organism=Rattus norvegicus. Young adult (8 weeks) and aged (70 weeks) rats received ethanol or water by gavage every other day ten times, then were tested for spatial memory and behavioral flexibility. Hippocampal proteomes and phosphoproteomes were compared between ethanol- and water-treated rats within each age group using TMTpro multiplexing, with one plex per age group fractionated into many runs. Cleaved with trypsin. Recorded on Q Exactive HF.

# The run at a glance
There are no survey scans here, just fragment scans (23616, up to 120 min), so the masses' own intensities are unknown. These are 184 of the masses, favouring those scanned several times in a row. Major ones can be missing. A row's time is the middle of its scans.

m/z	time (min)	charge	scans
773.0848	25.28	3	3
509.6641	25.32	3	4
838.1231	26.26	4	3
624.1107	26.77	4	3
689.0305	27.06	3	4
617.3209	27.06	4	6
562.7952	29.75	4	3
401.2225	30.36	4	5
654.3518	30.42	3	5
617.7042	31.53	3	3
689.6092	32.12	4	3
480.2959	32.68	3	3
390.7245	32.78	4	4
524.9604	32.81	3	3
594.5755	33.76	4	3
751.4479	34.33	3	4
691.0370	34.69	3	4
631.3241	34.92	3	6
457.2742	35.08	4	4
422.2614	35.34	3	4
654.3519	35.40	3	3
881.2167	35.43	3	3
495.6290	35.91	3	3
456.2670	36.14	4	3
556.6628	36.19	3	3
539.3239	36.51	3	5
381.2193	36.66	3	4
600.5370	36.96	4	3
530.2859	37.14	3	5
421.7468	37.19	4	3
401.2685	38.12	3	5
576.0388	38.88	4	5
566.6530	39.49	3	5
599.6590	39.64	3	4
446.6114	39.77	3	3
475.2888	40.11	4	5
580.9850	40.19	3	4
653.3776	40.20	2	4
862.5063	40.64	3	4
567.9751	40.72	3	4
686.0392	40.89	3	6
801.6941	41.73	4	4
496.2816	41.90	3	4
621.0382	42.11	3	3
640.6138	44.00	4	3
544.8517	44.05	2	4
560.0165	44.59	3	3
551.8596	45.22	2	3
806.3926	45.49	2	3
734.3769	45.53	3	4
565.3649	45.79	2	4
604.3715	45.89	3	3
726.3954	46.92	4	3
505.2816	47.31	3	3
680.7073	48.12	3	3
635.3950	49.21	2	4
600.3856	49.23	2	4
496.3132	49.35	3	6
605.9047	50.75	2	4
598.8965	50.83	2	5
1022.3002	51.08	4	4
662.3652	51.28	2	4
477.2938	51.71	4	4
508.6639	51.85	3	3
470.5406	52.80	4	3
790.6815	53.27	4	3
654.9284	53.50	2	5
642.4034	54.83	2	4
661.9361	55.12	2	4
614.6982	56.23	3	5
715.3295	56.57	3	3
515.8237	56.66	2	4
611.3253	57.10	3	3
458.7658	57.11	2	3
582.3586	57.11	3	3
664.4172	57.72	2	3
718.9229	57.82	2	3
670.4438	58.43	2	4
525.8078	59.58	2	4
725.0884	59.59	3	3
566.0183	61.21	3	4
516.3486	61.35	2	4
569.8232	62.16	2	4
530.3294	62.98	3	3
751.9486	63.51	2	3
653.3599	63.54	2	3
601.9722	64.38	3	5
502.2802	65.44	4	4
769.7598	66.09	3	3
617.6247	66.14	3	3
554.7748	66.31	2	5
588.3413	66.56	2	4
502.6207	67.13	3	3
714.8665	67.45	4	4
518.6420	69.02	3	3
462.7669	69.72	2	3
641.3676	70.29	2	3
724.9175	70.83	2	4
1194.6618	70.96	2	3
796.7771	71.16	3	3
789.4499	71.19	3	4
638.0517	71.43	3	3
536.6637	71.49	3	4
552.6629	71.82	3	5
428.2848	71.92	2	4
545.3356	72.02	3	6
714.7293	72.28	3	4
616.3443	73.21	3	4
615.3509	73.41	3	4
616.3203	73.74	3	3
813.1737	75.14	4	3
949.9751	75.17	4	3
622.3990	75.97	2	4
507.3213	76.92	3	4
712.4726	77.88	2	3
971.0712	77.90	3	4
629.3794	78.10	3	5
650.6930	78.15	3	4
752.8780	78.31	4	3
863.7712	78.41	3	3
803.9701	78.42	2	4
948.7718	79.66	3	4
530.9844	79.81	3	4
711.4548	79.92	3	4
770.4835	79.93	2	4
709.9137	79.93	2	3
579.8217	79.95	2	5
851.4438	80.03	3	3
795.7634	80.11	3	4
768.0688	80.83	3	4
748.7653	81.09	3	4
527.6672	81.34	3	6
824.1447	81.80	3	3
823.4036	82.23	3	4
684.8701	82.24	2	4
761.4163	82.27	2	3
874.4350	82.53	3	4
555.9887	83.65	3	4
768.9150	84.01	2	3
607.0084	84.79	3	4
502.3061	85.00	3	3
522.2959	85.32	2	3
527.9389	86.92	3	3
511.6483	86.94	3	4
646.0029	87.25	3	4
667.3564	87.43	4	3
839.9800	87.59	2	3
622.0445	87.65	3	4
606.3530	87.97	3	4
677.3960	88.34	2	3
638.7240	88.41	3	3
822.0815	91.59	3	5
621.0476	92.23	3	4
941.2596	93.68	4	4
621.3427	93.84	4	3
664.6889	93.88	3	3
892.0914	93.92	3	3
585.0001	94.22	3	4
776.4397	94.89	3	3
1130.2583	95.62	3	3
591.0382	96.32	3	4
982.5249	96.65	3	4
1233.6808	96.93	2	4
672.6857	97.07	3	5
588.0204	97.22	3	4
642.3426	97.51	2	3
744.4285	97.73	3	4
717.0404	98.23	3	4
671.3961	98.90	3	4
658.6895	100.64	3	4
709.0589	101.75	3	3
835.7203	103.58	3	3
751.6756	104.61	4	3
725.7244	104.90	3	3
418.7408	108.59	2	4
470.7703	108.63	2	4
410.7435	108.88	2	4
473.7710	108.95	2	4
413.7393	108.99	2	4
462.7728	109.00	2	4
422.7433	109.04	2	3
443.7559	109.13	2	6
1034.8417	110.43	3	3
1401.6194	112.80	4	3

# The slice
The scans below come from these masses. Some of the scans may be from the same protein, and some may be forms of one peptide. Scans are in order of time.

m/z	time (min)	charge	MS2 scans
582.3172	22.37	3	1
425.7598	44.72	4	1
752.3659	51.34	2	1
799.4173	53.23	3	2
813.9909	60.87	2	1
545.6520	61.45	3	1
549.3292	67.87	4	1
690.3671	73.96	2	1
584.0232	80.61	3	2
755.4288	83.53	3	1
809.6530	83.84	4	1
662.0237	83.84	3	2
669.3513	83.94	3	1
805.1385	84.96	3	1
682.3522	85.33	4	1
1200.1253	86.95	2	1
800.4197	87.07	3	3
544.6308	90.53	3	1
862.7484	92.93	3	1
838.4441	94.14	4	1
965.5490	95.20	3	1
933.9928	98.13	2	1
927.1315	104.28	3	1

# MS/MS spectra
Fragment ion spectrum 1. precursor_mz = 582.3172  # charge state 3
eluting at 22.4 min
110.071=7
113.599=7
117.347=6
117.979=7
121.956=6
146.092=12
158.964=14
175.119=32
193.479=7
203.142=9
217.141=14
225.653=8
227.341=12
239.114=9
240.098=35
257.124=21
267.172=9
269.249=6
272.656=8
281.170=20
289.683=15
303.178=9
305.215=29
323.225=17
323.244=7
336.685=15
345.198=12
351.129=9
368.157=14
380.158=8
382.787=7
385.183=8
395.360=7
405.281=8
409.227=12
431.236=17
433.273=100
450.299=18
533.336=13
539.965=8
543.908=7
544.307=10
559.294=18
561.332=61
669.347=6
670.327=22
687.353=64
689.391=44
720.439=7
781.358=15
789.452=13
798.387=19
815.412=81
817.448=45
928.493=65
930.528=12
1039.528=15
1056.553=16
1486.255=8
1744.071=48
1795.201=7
Best match: (tmtpro)-QQQQLQQQQQR - 99%
Protein: Misshapen-like kinase 1 (Mink1, F1LP90)
Marked peaks: y1 175.119; internal QQ 257.124; y2 303.178; cleaved tag 305.215; internal QQQ 385.183; a1 405.281; y3 431.236; b1 433.273; a2 533.336; b2-17 544.307; y4 559.294; b2 561.332; y5-17 670.327; y5 687.353; b3 689.391; a4 789.452; y6-17 798.387; y6 815.412; b4 817.448; y7 928.493; b5 930.528; y8-17 1039.528; y8 1056.553

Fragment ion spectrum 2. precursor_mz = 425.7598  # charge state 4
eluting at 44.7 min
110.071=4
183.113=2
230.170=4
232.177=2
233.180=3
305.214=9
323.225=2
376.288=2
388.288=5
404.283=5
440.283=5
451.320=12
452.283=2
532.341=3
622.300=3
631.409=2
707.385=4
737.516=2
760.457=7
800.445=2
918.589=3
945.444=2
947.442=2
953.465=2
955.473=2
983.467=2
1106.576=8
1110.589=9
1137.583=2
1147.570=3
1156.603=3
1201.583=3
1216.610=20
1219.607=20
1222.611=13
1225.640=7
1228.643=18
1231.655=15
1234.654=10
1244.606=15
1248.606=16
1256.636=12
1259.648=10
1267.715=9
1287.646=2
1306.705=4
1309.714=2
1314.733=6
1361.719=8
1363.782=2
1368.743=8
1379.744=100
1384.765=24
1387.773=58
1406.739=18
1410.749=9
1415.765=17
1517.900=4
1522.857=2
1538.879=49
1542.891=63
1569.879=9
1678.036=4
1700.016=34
Best match: no reliable match

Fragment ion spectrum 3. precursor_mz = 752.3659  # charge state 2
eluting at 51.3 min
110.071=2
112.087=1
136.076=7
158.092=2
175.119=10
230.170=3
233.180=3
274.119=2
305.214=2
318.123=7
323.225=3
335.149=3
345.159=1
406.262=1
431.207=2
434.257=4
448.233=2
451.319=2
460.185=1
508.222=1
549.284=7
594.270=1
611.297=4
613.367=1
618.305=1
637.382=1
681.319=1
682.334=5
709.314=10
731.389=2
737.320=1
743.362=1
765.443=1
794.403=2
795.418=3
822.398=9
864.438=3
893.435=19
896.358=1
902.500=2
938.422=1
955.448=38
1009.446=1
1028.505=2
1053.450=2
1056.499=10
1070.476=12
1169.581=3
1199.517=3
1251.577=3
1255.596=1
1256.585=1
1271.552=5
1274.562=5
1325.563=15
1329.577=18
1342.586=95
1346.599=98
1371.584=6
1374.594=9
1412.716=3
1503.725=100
Best match: (tmtpro)-EDC(cam)IAYIC(cam)R - 99%
Protein: Misshapen-like kinase 1 (Mink1, F1LP90)
Marked peaks: imm(R-17) 112.087; imm(Y) 136.076; y1-17 158.092; y1 175.119; cleaved tag 305.214; y2-17 318.123; y2 335.149; internal C(cam)IA 345.159; a1 406.262; y3-17 431.207; b1 434.257; y3 448.233; internal DC(cam)IA 460.185; internal C(cam)IAY 508.222; b2 549.284; y4-17 594.270; y4 611.297; a3 681.319; y5 682.334; b3 709.314; parent-18(2+) 743.362; a4 794.403; y6 795.418; b4 822.398; b5 893.435; y7-17 938.422; y7 955.448; a6 1028.505; y8-17 1053.450; b6 1056.499; y8 1070.476; b7 1169.581; parent 1503.725

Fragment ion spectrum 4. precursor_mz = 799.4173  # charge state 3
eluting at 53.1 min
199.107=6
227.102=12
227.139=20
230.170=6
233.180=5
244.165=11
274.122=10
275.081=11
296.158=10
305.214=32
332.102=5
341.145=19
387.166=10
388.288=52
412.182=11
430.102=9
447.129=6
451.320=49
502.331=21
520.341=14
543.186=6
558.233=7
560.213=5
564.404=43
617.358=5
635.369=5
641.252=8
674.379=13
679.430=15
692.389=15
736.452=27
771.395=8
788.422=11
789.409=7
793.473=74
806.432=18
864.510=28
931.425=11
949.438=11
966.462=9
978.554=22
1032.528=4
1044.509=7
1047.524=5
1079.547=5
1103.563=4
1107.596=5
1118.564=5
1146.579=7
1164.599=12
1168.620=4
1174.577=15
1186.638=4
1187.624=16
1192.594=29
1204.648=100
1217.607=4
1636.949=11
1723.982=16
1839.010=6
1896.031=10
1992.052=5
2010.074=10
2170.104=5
Best match: (ac)-ALC(cam)NGDSK(tmtpro)PENAGGDLK(tmtpro) - 99%
Protein: GMP synthase [glutamine-hydrolyzing] (Gmps, Q4V7C6)
Marked peaks: internal PE-28 199.107; internal PE 227.102; b2 227.139; internal LC(cam) 274.122; internal C(cam)N 275.081; cleaved tag 305.214; internal C(cam)NG 332.102; internal PEN 341.145; b3 387.166; internal PENA 412.182; internal C(cam)NGD 447.129; y1 451.320; internal SK(tmtpro)-18 502.331; internal SK(tmtpro) 520.341; b5 558.233; y2 564.404; internal DSK(tmtpro)-18 617.358; internal DSK(tmtpro) 635.369; y3 679.430; internal GDSK(tmtpro) 692.389; y4 736.452; y5 793.473; y6 864.510; y7 978.554; y8 1107.596; a8 1164.599; b8-18 1174.577; y9-18 1186.638; y9-17 1187.624; b8 1192.594; y9 1204.648; y10 1636.949; y11 1723.982; y12 1839.010; y13 1896.031; y14-18 1992.052; y14 2010.074; y15 2170.104

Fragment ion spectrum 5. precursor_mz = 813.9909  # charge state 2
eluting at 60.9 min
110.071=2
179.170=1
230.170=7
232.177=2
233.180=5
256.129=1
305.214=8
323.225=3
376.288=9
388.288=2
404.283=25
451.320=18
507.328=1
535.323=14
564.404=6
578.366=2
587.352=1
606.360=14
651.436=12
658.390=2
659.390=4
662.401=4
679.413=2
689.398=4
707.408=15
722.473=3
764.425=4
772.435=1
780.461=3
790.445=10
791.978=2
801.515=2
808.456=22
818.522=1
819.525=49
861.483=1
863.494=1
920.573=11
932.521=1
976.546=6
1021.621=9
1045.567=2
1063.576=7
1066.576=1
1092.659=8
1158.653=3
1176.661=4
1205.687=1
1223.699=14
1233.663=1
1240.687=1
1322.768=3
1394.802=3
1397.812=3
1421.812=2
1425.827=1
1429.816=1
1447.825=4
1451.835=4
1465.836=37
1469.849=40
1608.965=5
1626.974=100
Best match: (tmtpro)-VMATTPASLK(tmtpro) - 99%
Protein: CAP-Gly domain-containing linker protein 1 (Clip1, Q9JK25)
Marked peaks: internal PAS 256.129; cleaved tag 305.214; a1 376.288; b1 404.283; y1 451.320; a2 507.328; b2 535.323; y2 564.404; a3 578.366; b3 606.360; y3 651.436; a4 679.413; b4-18 689.398; b4 707.408; y4 722.473; a5 780.461; b5-18 790.445; y5-18 801.515; b5 808.456; y5 819.525; y6 920.573; b7 976.546; y7 1021.621; b8-18 1045.567; b8 1063.576; y8 1092.659; b9-18 1158.653; b9 1176.661; y9-18 1205.687; y9 1223.699; parent 1626.974

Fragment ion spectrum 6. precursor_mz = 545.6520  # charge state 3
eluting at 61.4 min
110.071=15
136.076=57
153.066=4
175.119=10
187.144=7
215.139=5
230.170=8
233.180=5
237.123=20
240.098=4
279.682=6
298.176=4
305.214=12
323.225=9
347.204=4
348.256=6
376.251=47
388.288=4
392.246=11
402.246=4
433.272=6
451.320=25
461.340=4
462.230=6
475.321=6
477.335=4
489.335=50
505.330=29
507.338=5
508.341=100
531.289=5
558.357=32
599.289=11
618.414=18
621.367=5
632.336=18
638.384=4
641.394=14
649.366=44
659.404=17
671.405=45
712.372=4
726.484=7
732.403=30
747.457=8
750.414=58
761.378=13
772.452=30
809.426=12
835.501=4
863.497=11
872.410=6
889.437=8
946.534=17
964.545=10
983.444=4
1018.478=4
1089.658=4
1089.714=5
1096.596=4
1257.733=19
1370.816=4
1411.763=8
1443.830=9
Best match: (tmtpro)-AIC(cam)TLTYGK(tmtpro) - 99%
Protein: Disco-interacting protein 2 homolog A (Dip2a, F1LZ43)
Marked peaks: imm(Y) 136.076; internal TL-28 187.144; internal TL 215.139; cleaved tag 305.214; a1 348.256; b1 376.251; y1 451.320; a2 461.340; b2 489.335; y2 508.341; a3 621.367; b3 649.366; y3 671.405; b4-18 732.403; b4 750.414; y4 772.452; a5 835.501; b5 863.497; b6-18 946.534; b6 964.545

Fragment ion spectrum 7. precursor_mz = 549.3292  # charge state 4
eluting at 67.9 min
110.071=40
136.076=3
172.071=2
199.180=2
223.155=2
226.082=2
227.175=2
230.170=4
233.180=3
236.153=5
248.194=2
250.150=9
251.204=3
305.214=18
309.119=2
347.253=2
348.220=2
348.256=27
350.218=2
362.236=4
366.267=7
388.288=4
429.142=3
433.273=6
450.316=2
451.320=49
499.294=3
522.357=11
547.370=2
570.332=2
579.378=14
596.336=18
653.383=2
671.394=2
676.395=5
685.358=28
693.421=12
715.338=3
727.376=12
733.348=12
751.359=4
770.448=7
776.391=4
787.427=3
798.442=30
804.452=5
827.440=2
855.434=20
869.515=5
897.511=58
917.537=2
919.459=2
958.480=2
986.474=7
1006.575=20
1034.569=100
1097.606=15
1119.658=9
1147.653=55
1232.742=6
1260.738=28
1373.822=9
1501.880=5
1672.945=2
Best match: (tmtpro)-GHADIVHLLLQNGAK(tmtpro) - 99%
Protein: Kinase D-interacting substrate of 220 kDa (Kidins220, Q9EQG6)
Marked peaks: imm(H) 110.071; internal NG 172.071; internal LL-28 199.180; internal LL 227.175; b2(2+) 250.150; cleaved tag 305.214; internal IVH 350.218; b1 362.236; y9(3+) 433.273; y1 451.320; b2 499.294; y2 522.357; b3 570.332; y3 579.378; y4-17 676.395; b4 685.358; y4 693.421; a5 770.448; b5 798.442; y5-17 804.452; a6 869.515; b6 897.511; y6-17 917.537; a7 1006.575; b7 1034.569; a8 1119.658; b8 1147.653; a9 1232.742; b9 1260.738; b10 1373.822; b11 1501.880; b13 1672.945

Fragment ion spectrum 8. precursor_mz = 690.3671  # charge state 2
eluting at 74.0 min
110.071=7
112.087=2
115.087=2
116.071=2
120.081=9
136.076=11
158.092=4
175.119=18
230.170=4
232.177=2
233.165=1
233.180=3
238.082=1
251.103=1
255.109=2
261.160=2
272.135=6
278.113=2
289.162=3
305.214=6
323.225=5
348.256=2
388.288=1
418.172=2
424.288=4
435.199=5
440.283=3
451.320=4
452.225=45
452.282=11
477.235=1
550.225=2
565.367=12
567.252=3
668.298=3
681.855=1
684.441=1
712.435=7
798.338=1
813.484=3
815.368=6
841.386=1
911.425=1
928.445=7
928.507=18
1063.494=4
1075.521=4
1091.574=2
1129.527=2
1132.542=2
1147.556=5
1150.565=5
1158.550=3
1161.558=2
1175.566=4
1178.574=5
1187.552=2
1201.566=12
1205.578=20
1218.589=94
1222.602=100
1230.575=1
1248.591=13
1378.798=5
Best match: (tmtpro)-FLFTDYNR - 99%
Protein: Kinase D-interacting substrate of 220 kDa (Kidins220, Q9EQG6)
Marked peaks: imm(R-17) 112.087; imm(F) 120.081; imm(Y) 136.076; y1-17 158.092; y1 175.119; y2-17 272.135; y2 289.162; cleaved tag 305.214; a1 424.288; y3-17 435.199; y3 452.225; b1 452.282; internal LFTD 477.235; y4-17 550.225; b2 565.367; y4 567.252; y5 668.298; parent-17(2+) 681.855; a3 684.441; b3 712.435; y6-17 798.338; b4 813.484; y6 815.368; y7-17 911.425; y7 928.445; b5 928.507; b6 1091.574

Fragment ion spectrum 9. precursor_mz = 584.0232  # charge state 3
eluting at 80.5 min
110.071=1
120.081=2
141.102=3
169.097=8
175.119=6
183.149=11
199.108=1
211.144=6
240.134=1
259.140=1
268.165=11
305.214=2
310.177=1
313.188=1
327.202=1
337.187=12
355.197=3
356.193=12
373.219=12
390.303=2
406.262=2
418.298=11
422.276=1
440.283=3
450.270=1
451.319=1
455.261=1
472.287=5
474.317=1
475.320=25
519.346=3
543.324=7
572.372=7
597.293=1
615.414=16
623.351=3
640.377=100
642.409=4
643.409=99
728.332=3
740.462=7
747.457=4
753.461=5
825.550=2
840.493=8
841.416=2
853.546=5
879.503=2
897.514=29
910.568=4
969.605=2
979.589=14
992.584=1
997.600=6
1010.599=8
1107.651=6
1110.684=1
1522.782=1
Best match: (tmtpro)-LGPAPLGSLPAVPTR - 99%
Protein: N-acylglucosamine 2-epimerase (Renbp, P51607)
Marked peaks: internal PA-28 141.102; internal PA 169.097; y1 175.119; internal PL-28 183.149; internal PT 199.108; internal PL 211.144; y2-17 259.140; internal PLG 268.165; cleaved tag 305.214; internal PLGS 355.197; y3-17 356.193; y3 373.219; a1 390.303; b1 418.298; y4-17 455.261; y4 472.287; b2 475.320; y5 543.324; b3 572.372; a4 615.414; y6-17 623.351; y6 640.377; b4 643.409; b5 740.462; y7 753.461; a6 825.550; y8 840.493; b6 853.546; y9-18 879.503; y9 897.514; b7 910.568; a8 969.605; b8-18 979.589; y10-18 992.584; b8 997.600; y10 1010.599; y11 1107.651; b9 1110.684

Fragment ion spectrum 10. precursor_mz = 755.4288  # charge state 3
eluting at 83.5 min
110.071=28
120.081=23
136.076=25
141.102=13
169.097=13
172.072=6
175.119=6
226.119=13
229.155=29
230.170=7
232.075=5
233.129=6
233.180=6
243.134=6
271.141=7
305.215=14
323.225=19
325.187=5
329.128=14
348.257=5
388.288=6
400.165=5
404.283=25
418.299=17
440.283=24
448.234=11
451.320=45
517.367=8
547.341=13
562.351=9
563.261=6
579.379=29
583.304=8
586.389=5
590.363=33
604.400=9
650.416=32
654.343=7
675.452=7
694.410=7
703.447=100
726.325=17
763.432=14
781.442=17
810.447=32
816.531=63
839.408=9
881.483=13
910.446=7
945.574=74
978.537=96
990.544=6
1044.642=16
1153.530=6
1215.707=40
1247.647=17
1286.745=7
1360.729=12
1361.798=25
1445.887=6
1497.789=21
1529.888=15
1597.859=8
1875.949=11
Best match: (tmtpro)-VWLIEVNGAPAC(cam)AQK(tmtpro) - 99%
Protein: Tubulin--tyrosine ligase (Ttl, G3V8C8)
Marked peaks: internal AP-28 141.102; internal AP 169.097; internal NG 172.072; internal GAP 226.119; internal AC(cam) 232.075; internal IE 243.134; internal VNG 271.141; cleaved tag 305.215; internal PAC(cam) 329.128; internal APAC(cam) 400.165; b1 404.283; y1 451.320; y2-17 562.351; y2 579.379; b2 590.363; y3 650.416; a3 675.452; b3 703.447; y4 810.447; b4 816.531; y5 881.483; b5 945.574; y6 978.537; b6 1044.642; b8 1215.707; b9 1286.745

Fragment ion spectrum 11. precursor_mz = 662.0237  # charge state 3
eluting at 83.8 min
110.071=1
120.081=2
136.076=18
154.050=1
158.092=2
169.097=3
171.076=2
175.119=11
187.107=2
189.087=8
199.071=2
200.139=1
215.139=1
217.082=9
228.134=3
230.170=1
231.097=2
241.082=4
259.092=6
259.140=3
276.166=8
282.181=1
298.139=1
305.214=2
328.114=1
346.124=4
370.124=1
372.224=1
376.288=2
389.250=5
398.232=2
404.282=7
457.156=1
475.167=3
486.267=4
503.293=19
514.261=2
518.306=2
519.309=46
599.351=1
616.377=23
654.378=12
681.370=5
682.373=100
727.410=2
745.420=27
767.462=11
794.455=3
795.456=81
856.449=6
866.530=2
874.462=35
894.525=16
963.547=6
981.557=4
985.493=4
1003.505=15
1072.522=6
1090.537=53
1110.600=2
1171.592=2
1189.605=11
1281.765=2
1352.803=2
Best match: (tmtpro)-VDYLVSEEEINLTR - 99%
Protein: Synaptojanin-2-binding protein (Synj2bp, Q9WVJ4)
Marked peaks: imm(Y) 136.076; y1-17 158.092; internal VS-18 169.097; y1 175.119; internal VS 187.107; internal SE-28 189.087; internal SE-18 199.071; internal IN-28 200.139; internal LT 215.139; internal SE 217.082; internal IN 228.134; internal EE-28 231.097; internal EE-18 241.082; internal EE 259.092; y2-17 259.140; y2 276.166; cleaved tag 305.214; internal SEE-18 328.114; internal SEE 346.124; y3-17 372.224; a1 376.288; y3 389.250; b1 404.282; internal SEEE 475.167; y4-17 486.267; y4 503.293; b2 519.309; y5-17 599.351; y5 616.377; a3 654.378; b3 682.373; y6-18 727.410; y6 745.420; a4 767.462; b4 795.456; y7-18 856.449; a5 866.530; y7 874.462; b5 894.525; b6-18 963.547; b6 981.557; y8-18 985.493; y8 1003.505; y9-18 1072.522; y9 1090.537; b7 1110.600; y10-18 1171.592; y10 1189.605

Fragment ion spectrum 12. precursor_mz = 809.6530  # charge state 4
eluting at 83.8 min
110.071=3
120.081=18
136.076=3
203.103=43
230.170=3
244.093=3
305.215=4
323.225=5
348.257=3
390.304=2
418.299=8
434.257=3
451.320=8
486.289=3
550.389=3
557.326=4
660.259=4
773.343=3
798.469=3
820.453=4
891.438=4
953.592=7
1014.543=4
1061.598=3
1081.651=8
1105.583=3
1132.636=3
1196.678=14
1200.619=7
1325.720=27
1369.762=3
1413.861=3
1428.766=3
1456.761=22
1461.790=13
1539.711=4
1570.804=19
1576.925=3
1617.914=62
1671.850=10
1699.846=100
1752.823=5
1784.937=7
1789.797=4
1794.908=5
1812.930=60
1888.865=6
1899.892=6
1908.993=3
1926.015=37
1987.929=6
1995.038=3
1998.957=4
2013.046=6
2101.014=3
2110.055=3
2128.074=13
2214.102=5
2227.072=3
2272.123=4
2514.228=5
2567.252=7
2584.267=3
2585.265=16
Best match: (tmtpro)-ESK(tmtpro)QN(deam)EMNELISDSGQNAITSFPS - 98%
Protein: Gap junction protein (Gjb6, A6KHB2)
Marked peaks: imm(F) 120.081; y2 203.103; internal QN(deam) 244.093; cleaved tag 305.215; b1 434.257; b3 953.592; b4 1081.651; b5 1196.678; b6 1325.720; a7 1428.766; b7 1456.761; b8 1570.804; a9 1671.850; b9 1699.846; a10 1784.937; b10-18 1794.908; b10 1812.930; b11-17 1908.993; b11 1926.015; b12-18 1995.038; b12 2013.046; b13-18 2110.055; b13 2128.074; b15 2272.123; b17 2514.228; b18-18 2567.252; b18 2585.265

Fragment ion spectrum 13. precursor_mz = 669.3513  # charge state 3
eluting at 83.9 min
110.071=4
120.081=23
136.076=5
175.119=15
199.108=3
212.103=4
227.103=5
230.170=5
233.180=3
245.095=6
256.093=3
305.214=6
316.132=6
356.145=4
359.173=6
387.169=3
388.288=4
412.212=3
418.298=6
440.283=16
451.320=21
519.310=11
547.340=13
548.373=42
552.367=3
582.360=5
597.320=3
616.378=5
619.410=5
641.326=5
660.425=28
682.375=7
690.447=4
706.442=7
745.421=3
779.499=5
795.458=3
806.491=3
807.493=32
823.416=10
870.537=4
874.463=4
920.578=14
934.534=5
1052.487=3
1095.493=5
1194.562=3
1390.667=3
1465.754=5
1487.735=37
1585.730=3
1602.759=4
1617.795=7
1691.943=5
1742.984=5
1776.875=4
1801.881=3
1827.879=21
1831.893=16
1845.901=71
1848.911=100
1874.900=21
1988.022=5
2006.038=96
Compared with scan 11, the neutral mass is about 21.98 Da heavier. The peaks in common include that scan's b2, b3, b4, y1, y5, y6 and y7.
Best match: (tmtpro)-VDYLVSEEEINLTR with a sodium ion in place of a proton (+21.982 Da) (unlocalised) - 90%
Protein: Synaptojanin-2-binding protein (Synj2bp, Q9WVJ4)
Marked peaks: imm(Y) 136.076; y1 175.119; cleaved tag 305.214; b2 519.310; y5 616.378; b3 682.375; y6 745.421; b4 795.458; y7 874.463; y9-17 1095.493; y10-17 1194.562; b9 1390.667; y12 1487.735; y13-17 1585.730; y13 1602.759; b11 1617.795; parent 2006.038

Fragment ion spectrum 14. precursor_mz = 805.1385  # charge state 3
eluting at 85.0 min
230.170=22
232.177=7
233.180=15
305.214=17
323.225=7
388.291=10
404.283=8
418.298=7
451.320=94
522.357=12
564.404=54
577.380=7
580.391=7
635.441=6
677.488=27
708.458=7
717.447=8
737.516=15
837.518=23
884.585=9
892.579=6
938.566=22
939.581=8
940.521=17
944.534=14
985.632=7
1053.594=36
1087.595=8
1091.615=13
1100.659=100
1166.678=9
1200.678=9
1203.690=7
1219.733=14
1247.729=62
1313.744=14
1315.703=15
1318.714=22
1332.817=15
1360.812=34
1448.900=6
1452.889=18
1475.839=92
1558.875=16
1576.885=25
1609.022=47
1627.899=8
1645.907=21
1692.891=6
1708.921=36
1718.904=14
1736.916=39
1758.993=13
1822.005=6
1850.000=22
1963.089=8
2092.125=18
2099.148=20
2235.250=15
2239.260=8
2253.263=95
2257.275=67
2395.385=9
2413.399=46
Best match: (tmtpro)-K(tmtpro)FTDFIDTC(cam)LIK(tmtpro) - 99%
Protein: Misshapen-like kinase 1 (Mink1, F1LP90)
Marked peaks: cleaved tag 305.214; y1 451.320; y2 564.404; y3 677.488; b1 737.516; y4 837.518; b2 884.585; y5 938.566; b3 985.632; y6 1053.594; b4 1100.659; y7 1166.678; a5 1219.733; b5 1247.729; y8 1313.744; a6 1332.817; b6 1360.812; b7 1475.839; b8-18 1558.875; b8 1576.885; a9 1708.921; b9-18 1718.904; b9 1736.916; a10 1822.005; b10 1850.000; b11 1963.089; parent 2413.399

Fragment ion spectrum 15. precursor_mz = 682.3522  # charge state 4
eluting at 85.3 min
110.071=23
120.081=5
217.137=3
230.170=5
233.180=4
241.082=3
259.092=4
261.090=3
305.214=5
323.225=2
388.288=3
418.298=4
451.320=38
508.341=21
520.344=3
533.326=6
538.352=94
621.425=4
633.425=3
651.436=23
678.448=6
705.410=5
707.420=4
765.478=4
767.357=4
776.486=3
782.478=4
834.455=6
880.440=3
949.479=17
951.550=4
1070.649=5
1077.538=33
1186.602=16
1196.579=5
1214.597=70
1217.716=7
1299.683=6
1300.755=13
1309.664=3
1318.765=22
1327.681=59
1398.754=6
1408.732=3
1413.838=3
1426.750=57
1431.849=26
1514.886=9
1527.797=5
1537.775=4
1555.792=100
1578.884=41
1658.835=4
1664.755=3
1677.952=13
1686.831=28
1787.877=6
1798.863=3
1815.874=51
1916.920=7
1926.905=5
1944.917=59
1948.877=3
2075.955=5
Best match: (tmtpro)-LDTAEDQHLVEMEEMLSK(tmtpro) - 99%
Protein: CAP-Gly domain-containing linker protein 1 (Clip1, Q9JK25)
Marked peaks: imm(H) 110.071; internal EE-18 241.082; internal EE 259.092; internal EM 261.090; cleaved tag 305.214; b1 418.298; y1 451.320; y2-18 520.344; b2 533.326; y2 538.352; y3-18 633.425; y3 651.436; b4 705.410; y4 782.478; b5 834.455; b6 949.479; b7 1077.538; a8 1186.602; b8-18 1196.579; b8 1214.597; a9 1299.683; b9-18 1309.664; b9 1327.681; a10 1398.754; b10-18 1408.732; b10 1426.750; a11 1527.797; b11-18 1537.775; b11 1555.792; a12 1658.835; b12 1686.831; a13 1787.877; b13-17 1798.863; b13 1815.874; a14 1916.920; b14-18 1926.905; b14 1944.917; b15 2075.955

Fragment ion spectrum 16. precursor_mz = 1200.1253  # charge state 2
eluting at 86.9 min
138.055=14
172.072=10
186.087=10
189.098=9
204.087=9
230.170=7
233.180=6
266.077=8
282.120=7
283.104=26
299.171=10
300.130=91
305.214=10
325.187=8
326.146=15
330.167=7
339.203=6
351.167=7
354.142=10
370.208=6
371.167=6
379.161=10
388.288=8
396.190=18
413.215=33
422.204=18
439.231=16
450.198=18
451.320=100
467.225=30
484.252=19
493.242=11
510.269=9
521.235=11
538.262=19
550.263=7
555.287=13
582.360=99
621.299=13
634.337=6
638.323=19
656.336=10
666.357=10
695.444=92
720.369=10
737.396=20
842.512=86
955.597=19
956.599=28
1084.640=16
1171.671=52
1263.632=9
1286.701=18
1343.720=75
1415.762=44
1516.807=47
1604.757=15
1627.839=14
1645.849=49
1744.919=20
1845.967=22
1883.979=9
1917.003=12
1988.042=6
Best match: NGQLAATVETAGDSELFLMK(tmtpro) - 99%
Protein: Fascin (Fscn1, P85845)
Marked peaks: b2 172.072; internal GQ 186.087; b3-18 282.120; b3-17 283.104; internal GQL 299.171; b3 300.130; cleaved tag 305.214; internal TVE 330.167; internal GQLA 370.208; b4-17 396.190; b4 413.215; y1 451.320; b5-17 467.225; b5 484.252; b6-17 538.262; b6 555.287; y2 582.360; b7-18 638.323; b7 656.336; y3 695.444; b8-18 737.396; y4 842.512; y5 955.597; y6 1084.640; y7 1171.671; y8 1286.701; y9 1343.720

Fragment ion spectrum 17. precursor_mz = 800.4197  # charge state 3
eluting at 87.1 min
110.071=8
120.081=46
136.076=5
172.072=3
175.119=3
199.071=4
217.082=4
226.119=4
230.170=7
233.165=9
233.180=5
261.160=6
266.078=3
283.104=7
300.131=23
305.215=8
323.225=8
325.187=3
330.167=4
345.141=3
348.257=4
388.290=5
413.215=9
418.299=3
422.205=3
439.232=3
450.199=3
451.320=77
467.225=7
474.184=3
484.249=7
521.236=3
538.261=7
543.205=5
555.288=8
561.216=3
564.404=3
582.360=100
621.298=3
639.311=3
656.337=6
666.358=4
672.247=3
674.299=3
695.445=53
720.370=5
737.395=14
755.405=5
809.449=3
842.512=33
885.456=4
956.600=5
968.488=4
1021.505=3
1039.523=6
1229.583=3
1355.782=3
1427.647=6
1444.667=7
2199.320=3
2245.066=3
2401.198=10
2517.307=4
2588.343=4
Same neutral mass as scan 16, in a different charge state and at about the same time. Recurring here: scan 16's b4, b5, b6, b7, y1, y2, y3 and y4.
Best match: NGQLAATVETAGDSELFLMK(tmtpro) - 99%
Protein: Fascin (Fscn1, P85845)
Marked peaks: imm(F) 120.081; b2 172.072; internal SE-18 199.071; internal SE 217.082; internal LF-28 233.165; internal LF 261.160; b3-17 283.104; b3 300.131; cleaved tag 305.215; internal TVE 330.167; internal TAGD 345.141; b4 413.215; y1 451.320; b5-17 467.225; b5 484.249; b6-17 538.261; b6 555.288; y2 582.360; b7-17 639.311; b7 656.337; y3 695.445; b8-18 737.395; b8 755.405; y4 842.512; b15 1444.667

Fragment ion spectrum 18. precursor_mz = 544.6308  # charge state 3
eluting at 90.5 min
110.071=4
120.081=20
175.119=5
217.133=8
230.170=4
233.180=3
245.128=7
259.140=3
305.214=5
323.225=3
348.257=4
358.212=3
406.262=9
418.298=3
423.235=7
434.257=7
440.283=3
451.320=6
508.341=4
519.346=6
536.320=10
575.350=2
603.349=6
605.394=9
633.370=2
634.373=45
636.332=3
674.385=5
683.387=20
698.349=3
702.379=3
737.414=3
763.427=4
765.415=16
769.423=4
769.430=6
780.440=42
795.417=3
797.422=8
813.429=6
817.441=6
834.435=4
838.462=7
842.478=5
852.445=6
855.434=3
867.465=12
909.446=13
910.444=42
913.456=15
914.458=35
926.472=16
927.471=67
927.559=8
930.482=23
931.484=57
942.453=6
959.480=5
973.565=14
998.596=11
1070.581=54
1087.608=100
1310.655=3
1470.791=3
Best match: (tmtpro)-TIDMSPFLFTR - 99%
Protein: FAD-dependent oxidoreductase domain-containing protein 1 (Foxred1, A6JYJ8)
Marked peaks: imm(F) 120.081; y1 175.119; y2-17 259.140; cleaved tag 305.214; internal PFL 358.212; b1 406.262; y3 423.235; b2 519.346; y4 536.320; b3 634.373; y5 683.387; a4 737.414; b4 765.415; y6 780.440; b5-18 834.435; b5 852.445; y7 867.465; b6-18 931.484

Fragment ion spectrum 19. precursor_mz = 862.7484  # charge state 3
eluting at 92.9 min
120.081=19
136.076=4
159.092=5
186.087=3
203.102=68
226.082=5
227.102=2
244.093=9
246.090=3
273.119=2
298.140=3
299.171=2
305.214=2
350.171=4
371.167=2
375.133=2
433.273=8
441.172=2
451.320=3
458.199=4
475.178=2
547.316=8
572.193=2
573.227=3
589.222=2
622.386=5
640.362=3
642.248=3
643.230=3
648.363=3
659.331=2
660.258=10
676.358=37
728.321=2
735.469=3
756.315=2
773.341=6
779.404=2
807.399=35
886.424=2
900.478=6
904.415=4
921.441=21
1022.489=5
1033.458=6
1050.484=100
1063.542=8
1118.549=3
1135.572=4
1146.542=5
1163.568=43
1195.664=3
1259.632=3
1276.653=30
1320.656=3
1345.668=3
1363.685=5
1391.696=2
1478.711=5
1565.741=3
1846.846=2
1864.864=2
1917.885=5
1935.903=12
Compared with scan 12, this peptide measures about 649.36 Da lighter. Recurring here: scan 12's y2. Shifted by that mass: that scan's b5 to 547.316 (b2 here), b6 to 676.358 (b3 here), b7 to 807.399 (b4 here), b8 to 921.441 (b5 here), b9 to 1050.484 (b6 here).
Best match: (tmtpro)-QNEMNELISDSGQNAITSFPS - 99%
Protein: Gap junction protein (Gjb6, A6KHB2)
Marked peaks: imm(F) 120.081; internal GQ 186.087; y2 203.102; internal NE-18 226.082; internal NE 244.093; internal MN 246.090; internal SGQ 273.119; internal NAI 299.171; cleaved tag 305.214; y3 350.171; internal GQNA 371.167; internal NEM 375.133; b1 433.273; b2 547.316; a3 648.363; b3-17 659.331; b3 676.358; a4 779.404; b4 807.399; b5-17 904.415; b5 921.441; a6 1022.489; b6-17 1033.458; b6 1050.484; a7 1135.572; b7-17 1146.542; b7 1163.568; b8-17 1259.632; b8 1276.653; b9-18 1345.668; b9 1363.685; b10 1478.711; b11 1565.741; b14-18 1846.846; b14 1864.864; b15-18 1917.885; b15 1935.903

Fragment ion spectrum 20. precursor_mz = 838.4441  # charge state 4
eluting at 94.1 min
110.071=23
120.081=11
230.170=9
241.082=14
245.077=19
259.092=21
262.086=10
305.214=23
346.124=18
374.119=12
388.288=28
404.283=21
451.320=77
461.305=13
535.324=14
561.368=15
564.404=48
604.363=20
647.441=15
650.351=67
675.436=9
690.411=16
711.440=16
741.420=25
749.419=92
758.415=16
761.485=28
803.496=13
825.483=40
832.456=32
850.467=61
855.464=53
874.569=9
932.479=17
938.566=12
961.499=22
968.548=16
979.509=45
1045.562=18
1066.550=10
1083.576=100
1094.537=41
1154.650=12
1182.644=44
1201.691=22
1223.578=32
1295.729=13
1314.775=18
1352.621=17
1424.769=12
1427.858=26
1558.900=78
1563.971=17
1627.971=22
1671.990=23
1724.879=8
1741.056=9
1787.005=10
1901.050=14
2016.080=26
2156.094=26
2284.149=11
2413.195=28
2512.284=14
Best match: (tmtpro)-VMDVTEDEEEEIK(tmtpro)QEINM(ox)LK(tmtpro) - 99%
Protein: Misshapen-like kinase 1 (Mink1, F1LP90)
Marked peaks: internal EE-18 241.082; internal ED 245.077; internal EE 259.092; internal NM(ox) 262.086; cleaved tag 305.214; internal TED 346.124; internal EDE 374.119; b1 404.283; y1 451.320; b2 535.324; internal K(tmtpro)Q 561.368; y2 564.404; y3-64 647.441; b3 650.351; internal EIK(tmtpro) 675.436; internal K(tmtpro)QE 690.411; y3 711.440; b4 749.419; y4-64 761.485; internal EIK(tmtpro)Q 803.496; y4 825.483; b5-18 832.456; b5 850.467; y5-64 874.569; y5 938.566; b6-18 961.499; b6 979.509; b7 1094.537; b8 1223.578; b9 1352.621; y8-64 1563.971; y8 1627.971; y9 1741.056; b13 2156.094; b14 2284.149; b15 2413.195

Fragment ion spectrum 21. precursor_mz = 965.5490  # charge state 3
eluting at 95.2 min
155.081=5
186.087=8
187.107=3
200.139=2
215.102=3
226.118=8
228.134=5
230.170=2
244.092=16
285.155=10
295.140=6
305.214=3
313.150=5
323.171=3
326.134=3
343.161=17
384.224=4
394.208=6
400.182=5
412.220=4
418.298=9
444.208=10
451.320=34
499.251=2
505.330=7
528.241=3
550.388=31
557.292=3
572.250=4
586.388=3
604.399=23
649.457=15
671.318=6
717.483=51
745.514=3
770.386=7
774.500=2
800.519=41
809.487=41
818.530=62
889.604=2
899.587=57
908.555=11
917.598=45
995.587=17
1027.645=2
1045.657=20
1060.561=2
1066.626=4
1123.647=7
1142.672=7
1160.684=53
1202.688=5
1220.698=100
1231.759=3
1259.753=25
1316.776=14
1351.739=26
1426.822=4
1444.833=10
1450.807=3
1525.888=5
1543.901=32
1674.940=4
Best match: (tmtpro)-LSVLTVQDVGQVMPGASVC(cam)VVK(tmtpro) - 99%
Protein: Disco-interacting protein 2 homolog A (Dip2a, F1LZ43)
Marked peaks: internal PG 155.081; internal GQ 186.087; internal SV 187.107; internal VQ-28 200.139; internal DV 215.102; internal PGA 226.118; internal VQ 228.134; internal QD 244.092; internal VGQ 285.155; cleaved tag 305.214; internal PGAS 313.150; internal VQD 343.161; internal VGQV 384.224; internal QDVG 400.182; internal PGASV 412.220; b1 418.298; internal TVQD 444.208; y1 451.320; b2 505.330; y2 550.388; internal PGASVC(cam) 572.250; b3-18 586.388; b3 604.399; y3 649.457; b4 717.483; b5-18 800.519; y4 809.487; b5 818.530; a6 889.604; b6-18 899.587; y5 908.555; b6 917.598; y6 995.587; b7-18 1027.645; b7 1045.657; y7 1066.626; y8 1123.647; b8-18 1142.672; b8 1160.684; y9-18 1202.688; y9 1220.698; a9 1231.759; b9 1259.753; b10 1316.776; y10 1351.739; b11-18 1426.822; b11 1444.833; y11 1450.807; b12-18 1525.888; b12 1543.901; b13 1674.940

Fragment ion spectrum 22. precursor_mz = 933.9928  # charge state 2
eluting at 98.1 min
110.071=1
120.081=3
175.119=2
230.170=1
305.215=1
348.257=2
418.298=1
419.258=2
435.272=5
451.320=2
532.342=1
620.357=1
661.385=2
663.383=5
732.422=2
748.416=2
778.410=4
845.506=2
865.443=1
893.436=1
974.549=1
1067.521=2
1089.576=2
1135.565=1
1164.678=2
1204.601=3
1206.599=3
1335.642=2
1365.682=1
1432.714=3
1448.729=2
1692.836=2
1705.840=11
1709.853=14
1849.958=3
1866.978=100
Best match: (tmtpro)-NLEALEDDLDFLR - 99%
Protein: Prefoldin subunit 3 (Vbp1, A6KU95)
Marked peaks: imm(F) 120.081; y1 175.119; cleaved tag 305.215; b1 419.258; y3 435.272; b2 532.342; b3 661.385; y5 663.383; b4 732.422; y6 778.410; b5 845.506; y7 893.436; b6 974.549; b7 1089.576; y9 1135.565; b8 1204.601; y10 1206.599; y11 1335.642; b10 1432.714; y12 1448.729; parent 1866.978

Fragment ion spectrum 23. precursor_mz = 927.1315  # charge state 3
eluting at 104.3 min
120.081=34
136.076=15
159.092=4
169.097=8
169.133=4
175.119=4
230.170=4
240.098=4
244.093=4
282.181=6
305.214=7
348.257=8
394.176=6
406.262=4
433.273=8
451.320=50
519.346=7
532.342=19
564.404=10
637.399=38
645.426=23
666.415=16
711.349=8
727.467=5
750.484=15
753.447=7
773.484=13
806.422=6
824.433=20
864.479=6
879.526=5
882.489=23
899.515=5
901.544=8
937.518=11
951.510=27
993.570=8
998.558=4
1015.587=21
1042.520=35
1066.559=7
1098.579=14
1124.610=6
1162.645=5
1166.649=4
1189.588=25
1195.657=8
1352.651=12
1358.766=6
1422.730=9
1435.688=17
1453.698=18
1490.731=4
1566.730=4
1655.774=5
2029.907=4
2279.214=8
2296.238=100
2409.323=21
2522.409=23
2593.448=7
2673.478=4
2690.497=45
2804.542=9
Best match: (tmtpro)-TIFSEC(cam)FYTMAMNELWK(tmtpro) - 99%
Protein: N-acylglucosamine 2-epimerase (Renbp, P51607)
Marked peaks: imm(F) 120.081; imm(Y) 136.076; imm(W) 159.092; internal NE 244.093; cleaved tag 305.214; b1 406.262; y1 451.320; b2 519.346; y2 637.399; b3 666.415; y3 750.484; b4 753.447; b5-18 864.479; y4 879.526; b5 882.489; y5 993.570; b6 1042.520; y6 1124.610; b7 1189.588; y7 1195.657; b8 1352.651; b9-18 1435.688; b9 1453.698; b10-18 1566.730; b11 1655.774; b14 2029.907
Further peaks fit a co-eluting peptide: (tmtpro)-MGMSIIEQLDPVSFSNYLK(tmtpro)/3 at m/z 927.50, with y2 564.404; b4 711.349; y3 727.467; b5 824.433; b6 937.518; b7 1066.559; y7 1162.645; y9 1358.766; b10 1422.730

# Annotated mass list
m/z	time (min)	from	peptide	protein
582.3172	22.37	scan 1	(tmtpro)-QQQQLQQQQQR	Mink1
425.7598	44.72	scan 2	unassigned	-
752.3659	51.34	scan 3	(tmtpro)-EDC(cam)IAYIC(cam)R	Mink1
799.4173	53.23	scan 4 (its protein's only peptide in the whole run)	(ac)-ALC(cam)NGDSK(tmtpro)PENAGGDLK(tmtpro)	Gmps (rests on one peptide)
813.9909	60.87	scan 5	(tmtpro)-VMATTPASLK(tmtpro)	Clip1
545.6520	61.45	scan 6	(tmtpro)-AIC(cam)TLTYGK(tmtpro)	Dip2a
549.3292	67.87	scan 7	(tmtpro)-GHADIVHLLLQNGAK(tmtpro)	Kidins220
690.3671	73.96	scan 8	(tmtpro)-FLFTDYNR	Kidins220
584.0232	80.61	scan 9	(tmtpro)-LGPAPLGSLPAVPTR	Renbp
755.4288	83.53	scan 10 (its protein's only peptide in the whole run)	(tmtpro)-VWLIEVNGAPAC(cam)AQK(tmtpro)	Ttl (rests on one peptide)
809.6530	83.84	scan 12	(tmtpro)-ESK(tmtpro)QN(deam)EMNELISDSGQNAITSFPS	Gjb6
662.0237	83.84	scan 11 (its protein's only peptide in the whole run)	(tmtpro)-VDYLVSEEEINLTR	Synj2bp (rests on one peptide)
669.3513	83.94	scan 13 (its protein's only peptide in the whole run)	(tmtpro)-VDYLVSEEEINLTR with a sodium ion in place of a proton (+21.982 Da) (unlocalised)	Synj2bp (rests on one peptide)
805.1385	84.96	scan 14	(tmtpro)-K(tmtpro)FTDFIDTC(cam)LIK(tmtpro)	Mink1
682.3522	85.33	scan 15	(tmtpro)-LDTAEDQHLVEMEEMLSK(tmtpro)	Clip1
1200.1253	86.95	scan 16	NGQLAATVETAGDSELFLMK(tmtpro)	Fscn1
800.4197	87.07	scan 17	NGQLAATVETAGDSELFLMK(tmtpro)	Fscn1
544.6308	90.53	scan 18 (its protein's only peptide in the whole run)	(tmtpro)-TIDMSPFLFTR	Foxred1 (rests on one peptide)
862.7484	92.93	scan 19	(tmtpro)-QNEMNELISDSGQNAITSFPS	Gjb6
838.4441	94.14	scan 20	(tmtpro)-VMDVTEDEEEEIK(tmtpro)QEINM(ox)LK(tmtpro)	Mink1
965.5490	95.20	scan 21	(tmtpro)-LSVLTVQDVGQVMPGASVC(cam)VVK(tmtpro)	Dip2a
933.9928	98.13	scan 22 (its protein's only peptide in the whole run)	(tmtpro)-NLEALEDDLDFLR	Vbp1 (rests on one peptide)
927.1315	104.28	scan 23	(tmtpro)-TIFSEC(cam)FYTMAMNELWK(tmtpro)	Renbp

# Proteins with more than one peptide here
- Scans 1, 3, 14 and 20: 4 peptides of Misshapen-like kinase 1 (Mink1, F1LP90). These scans cover residues 55-74, 127-135, 261-272 and 371-381 of its 1336 residues.
- Scans 5 and 15: 2 peptides of CAP-Gly domain-containing linker protein 1 (Clip1, Q9JK25). These scans cover residues 298-307 and 705-722 of its 1320 residues.
- Scans 6 and 21: 2 peptides of Disco-interacting protein 2 homolog A (Dip2a, F1LZ43). These scans cover residues 351-359 and 701-722 of its 1571 residues.
- Scans 7 and 8: 2 peptides of Kinase D-interacting substrate of 220 kDa (Kidins220, Q9EQG6). These scans cover residues 148-162 and 597-604 of its 1762 residues.
- Scans 9 and 23: 2 peptides of N-acylglucosamine 2-epimerase (Renbp, P51607). These scans cover residues 120-136 and 401-415 of its 419 residues.
- Scans 12 and 19: 2 peptides of Gap junction protein (Gjb6, A6KHB2). These scans cover residues 238-261 of its 261 residues.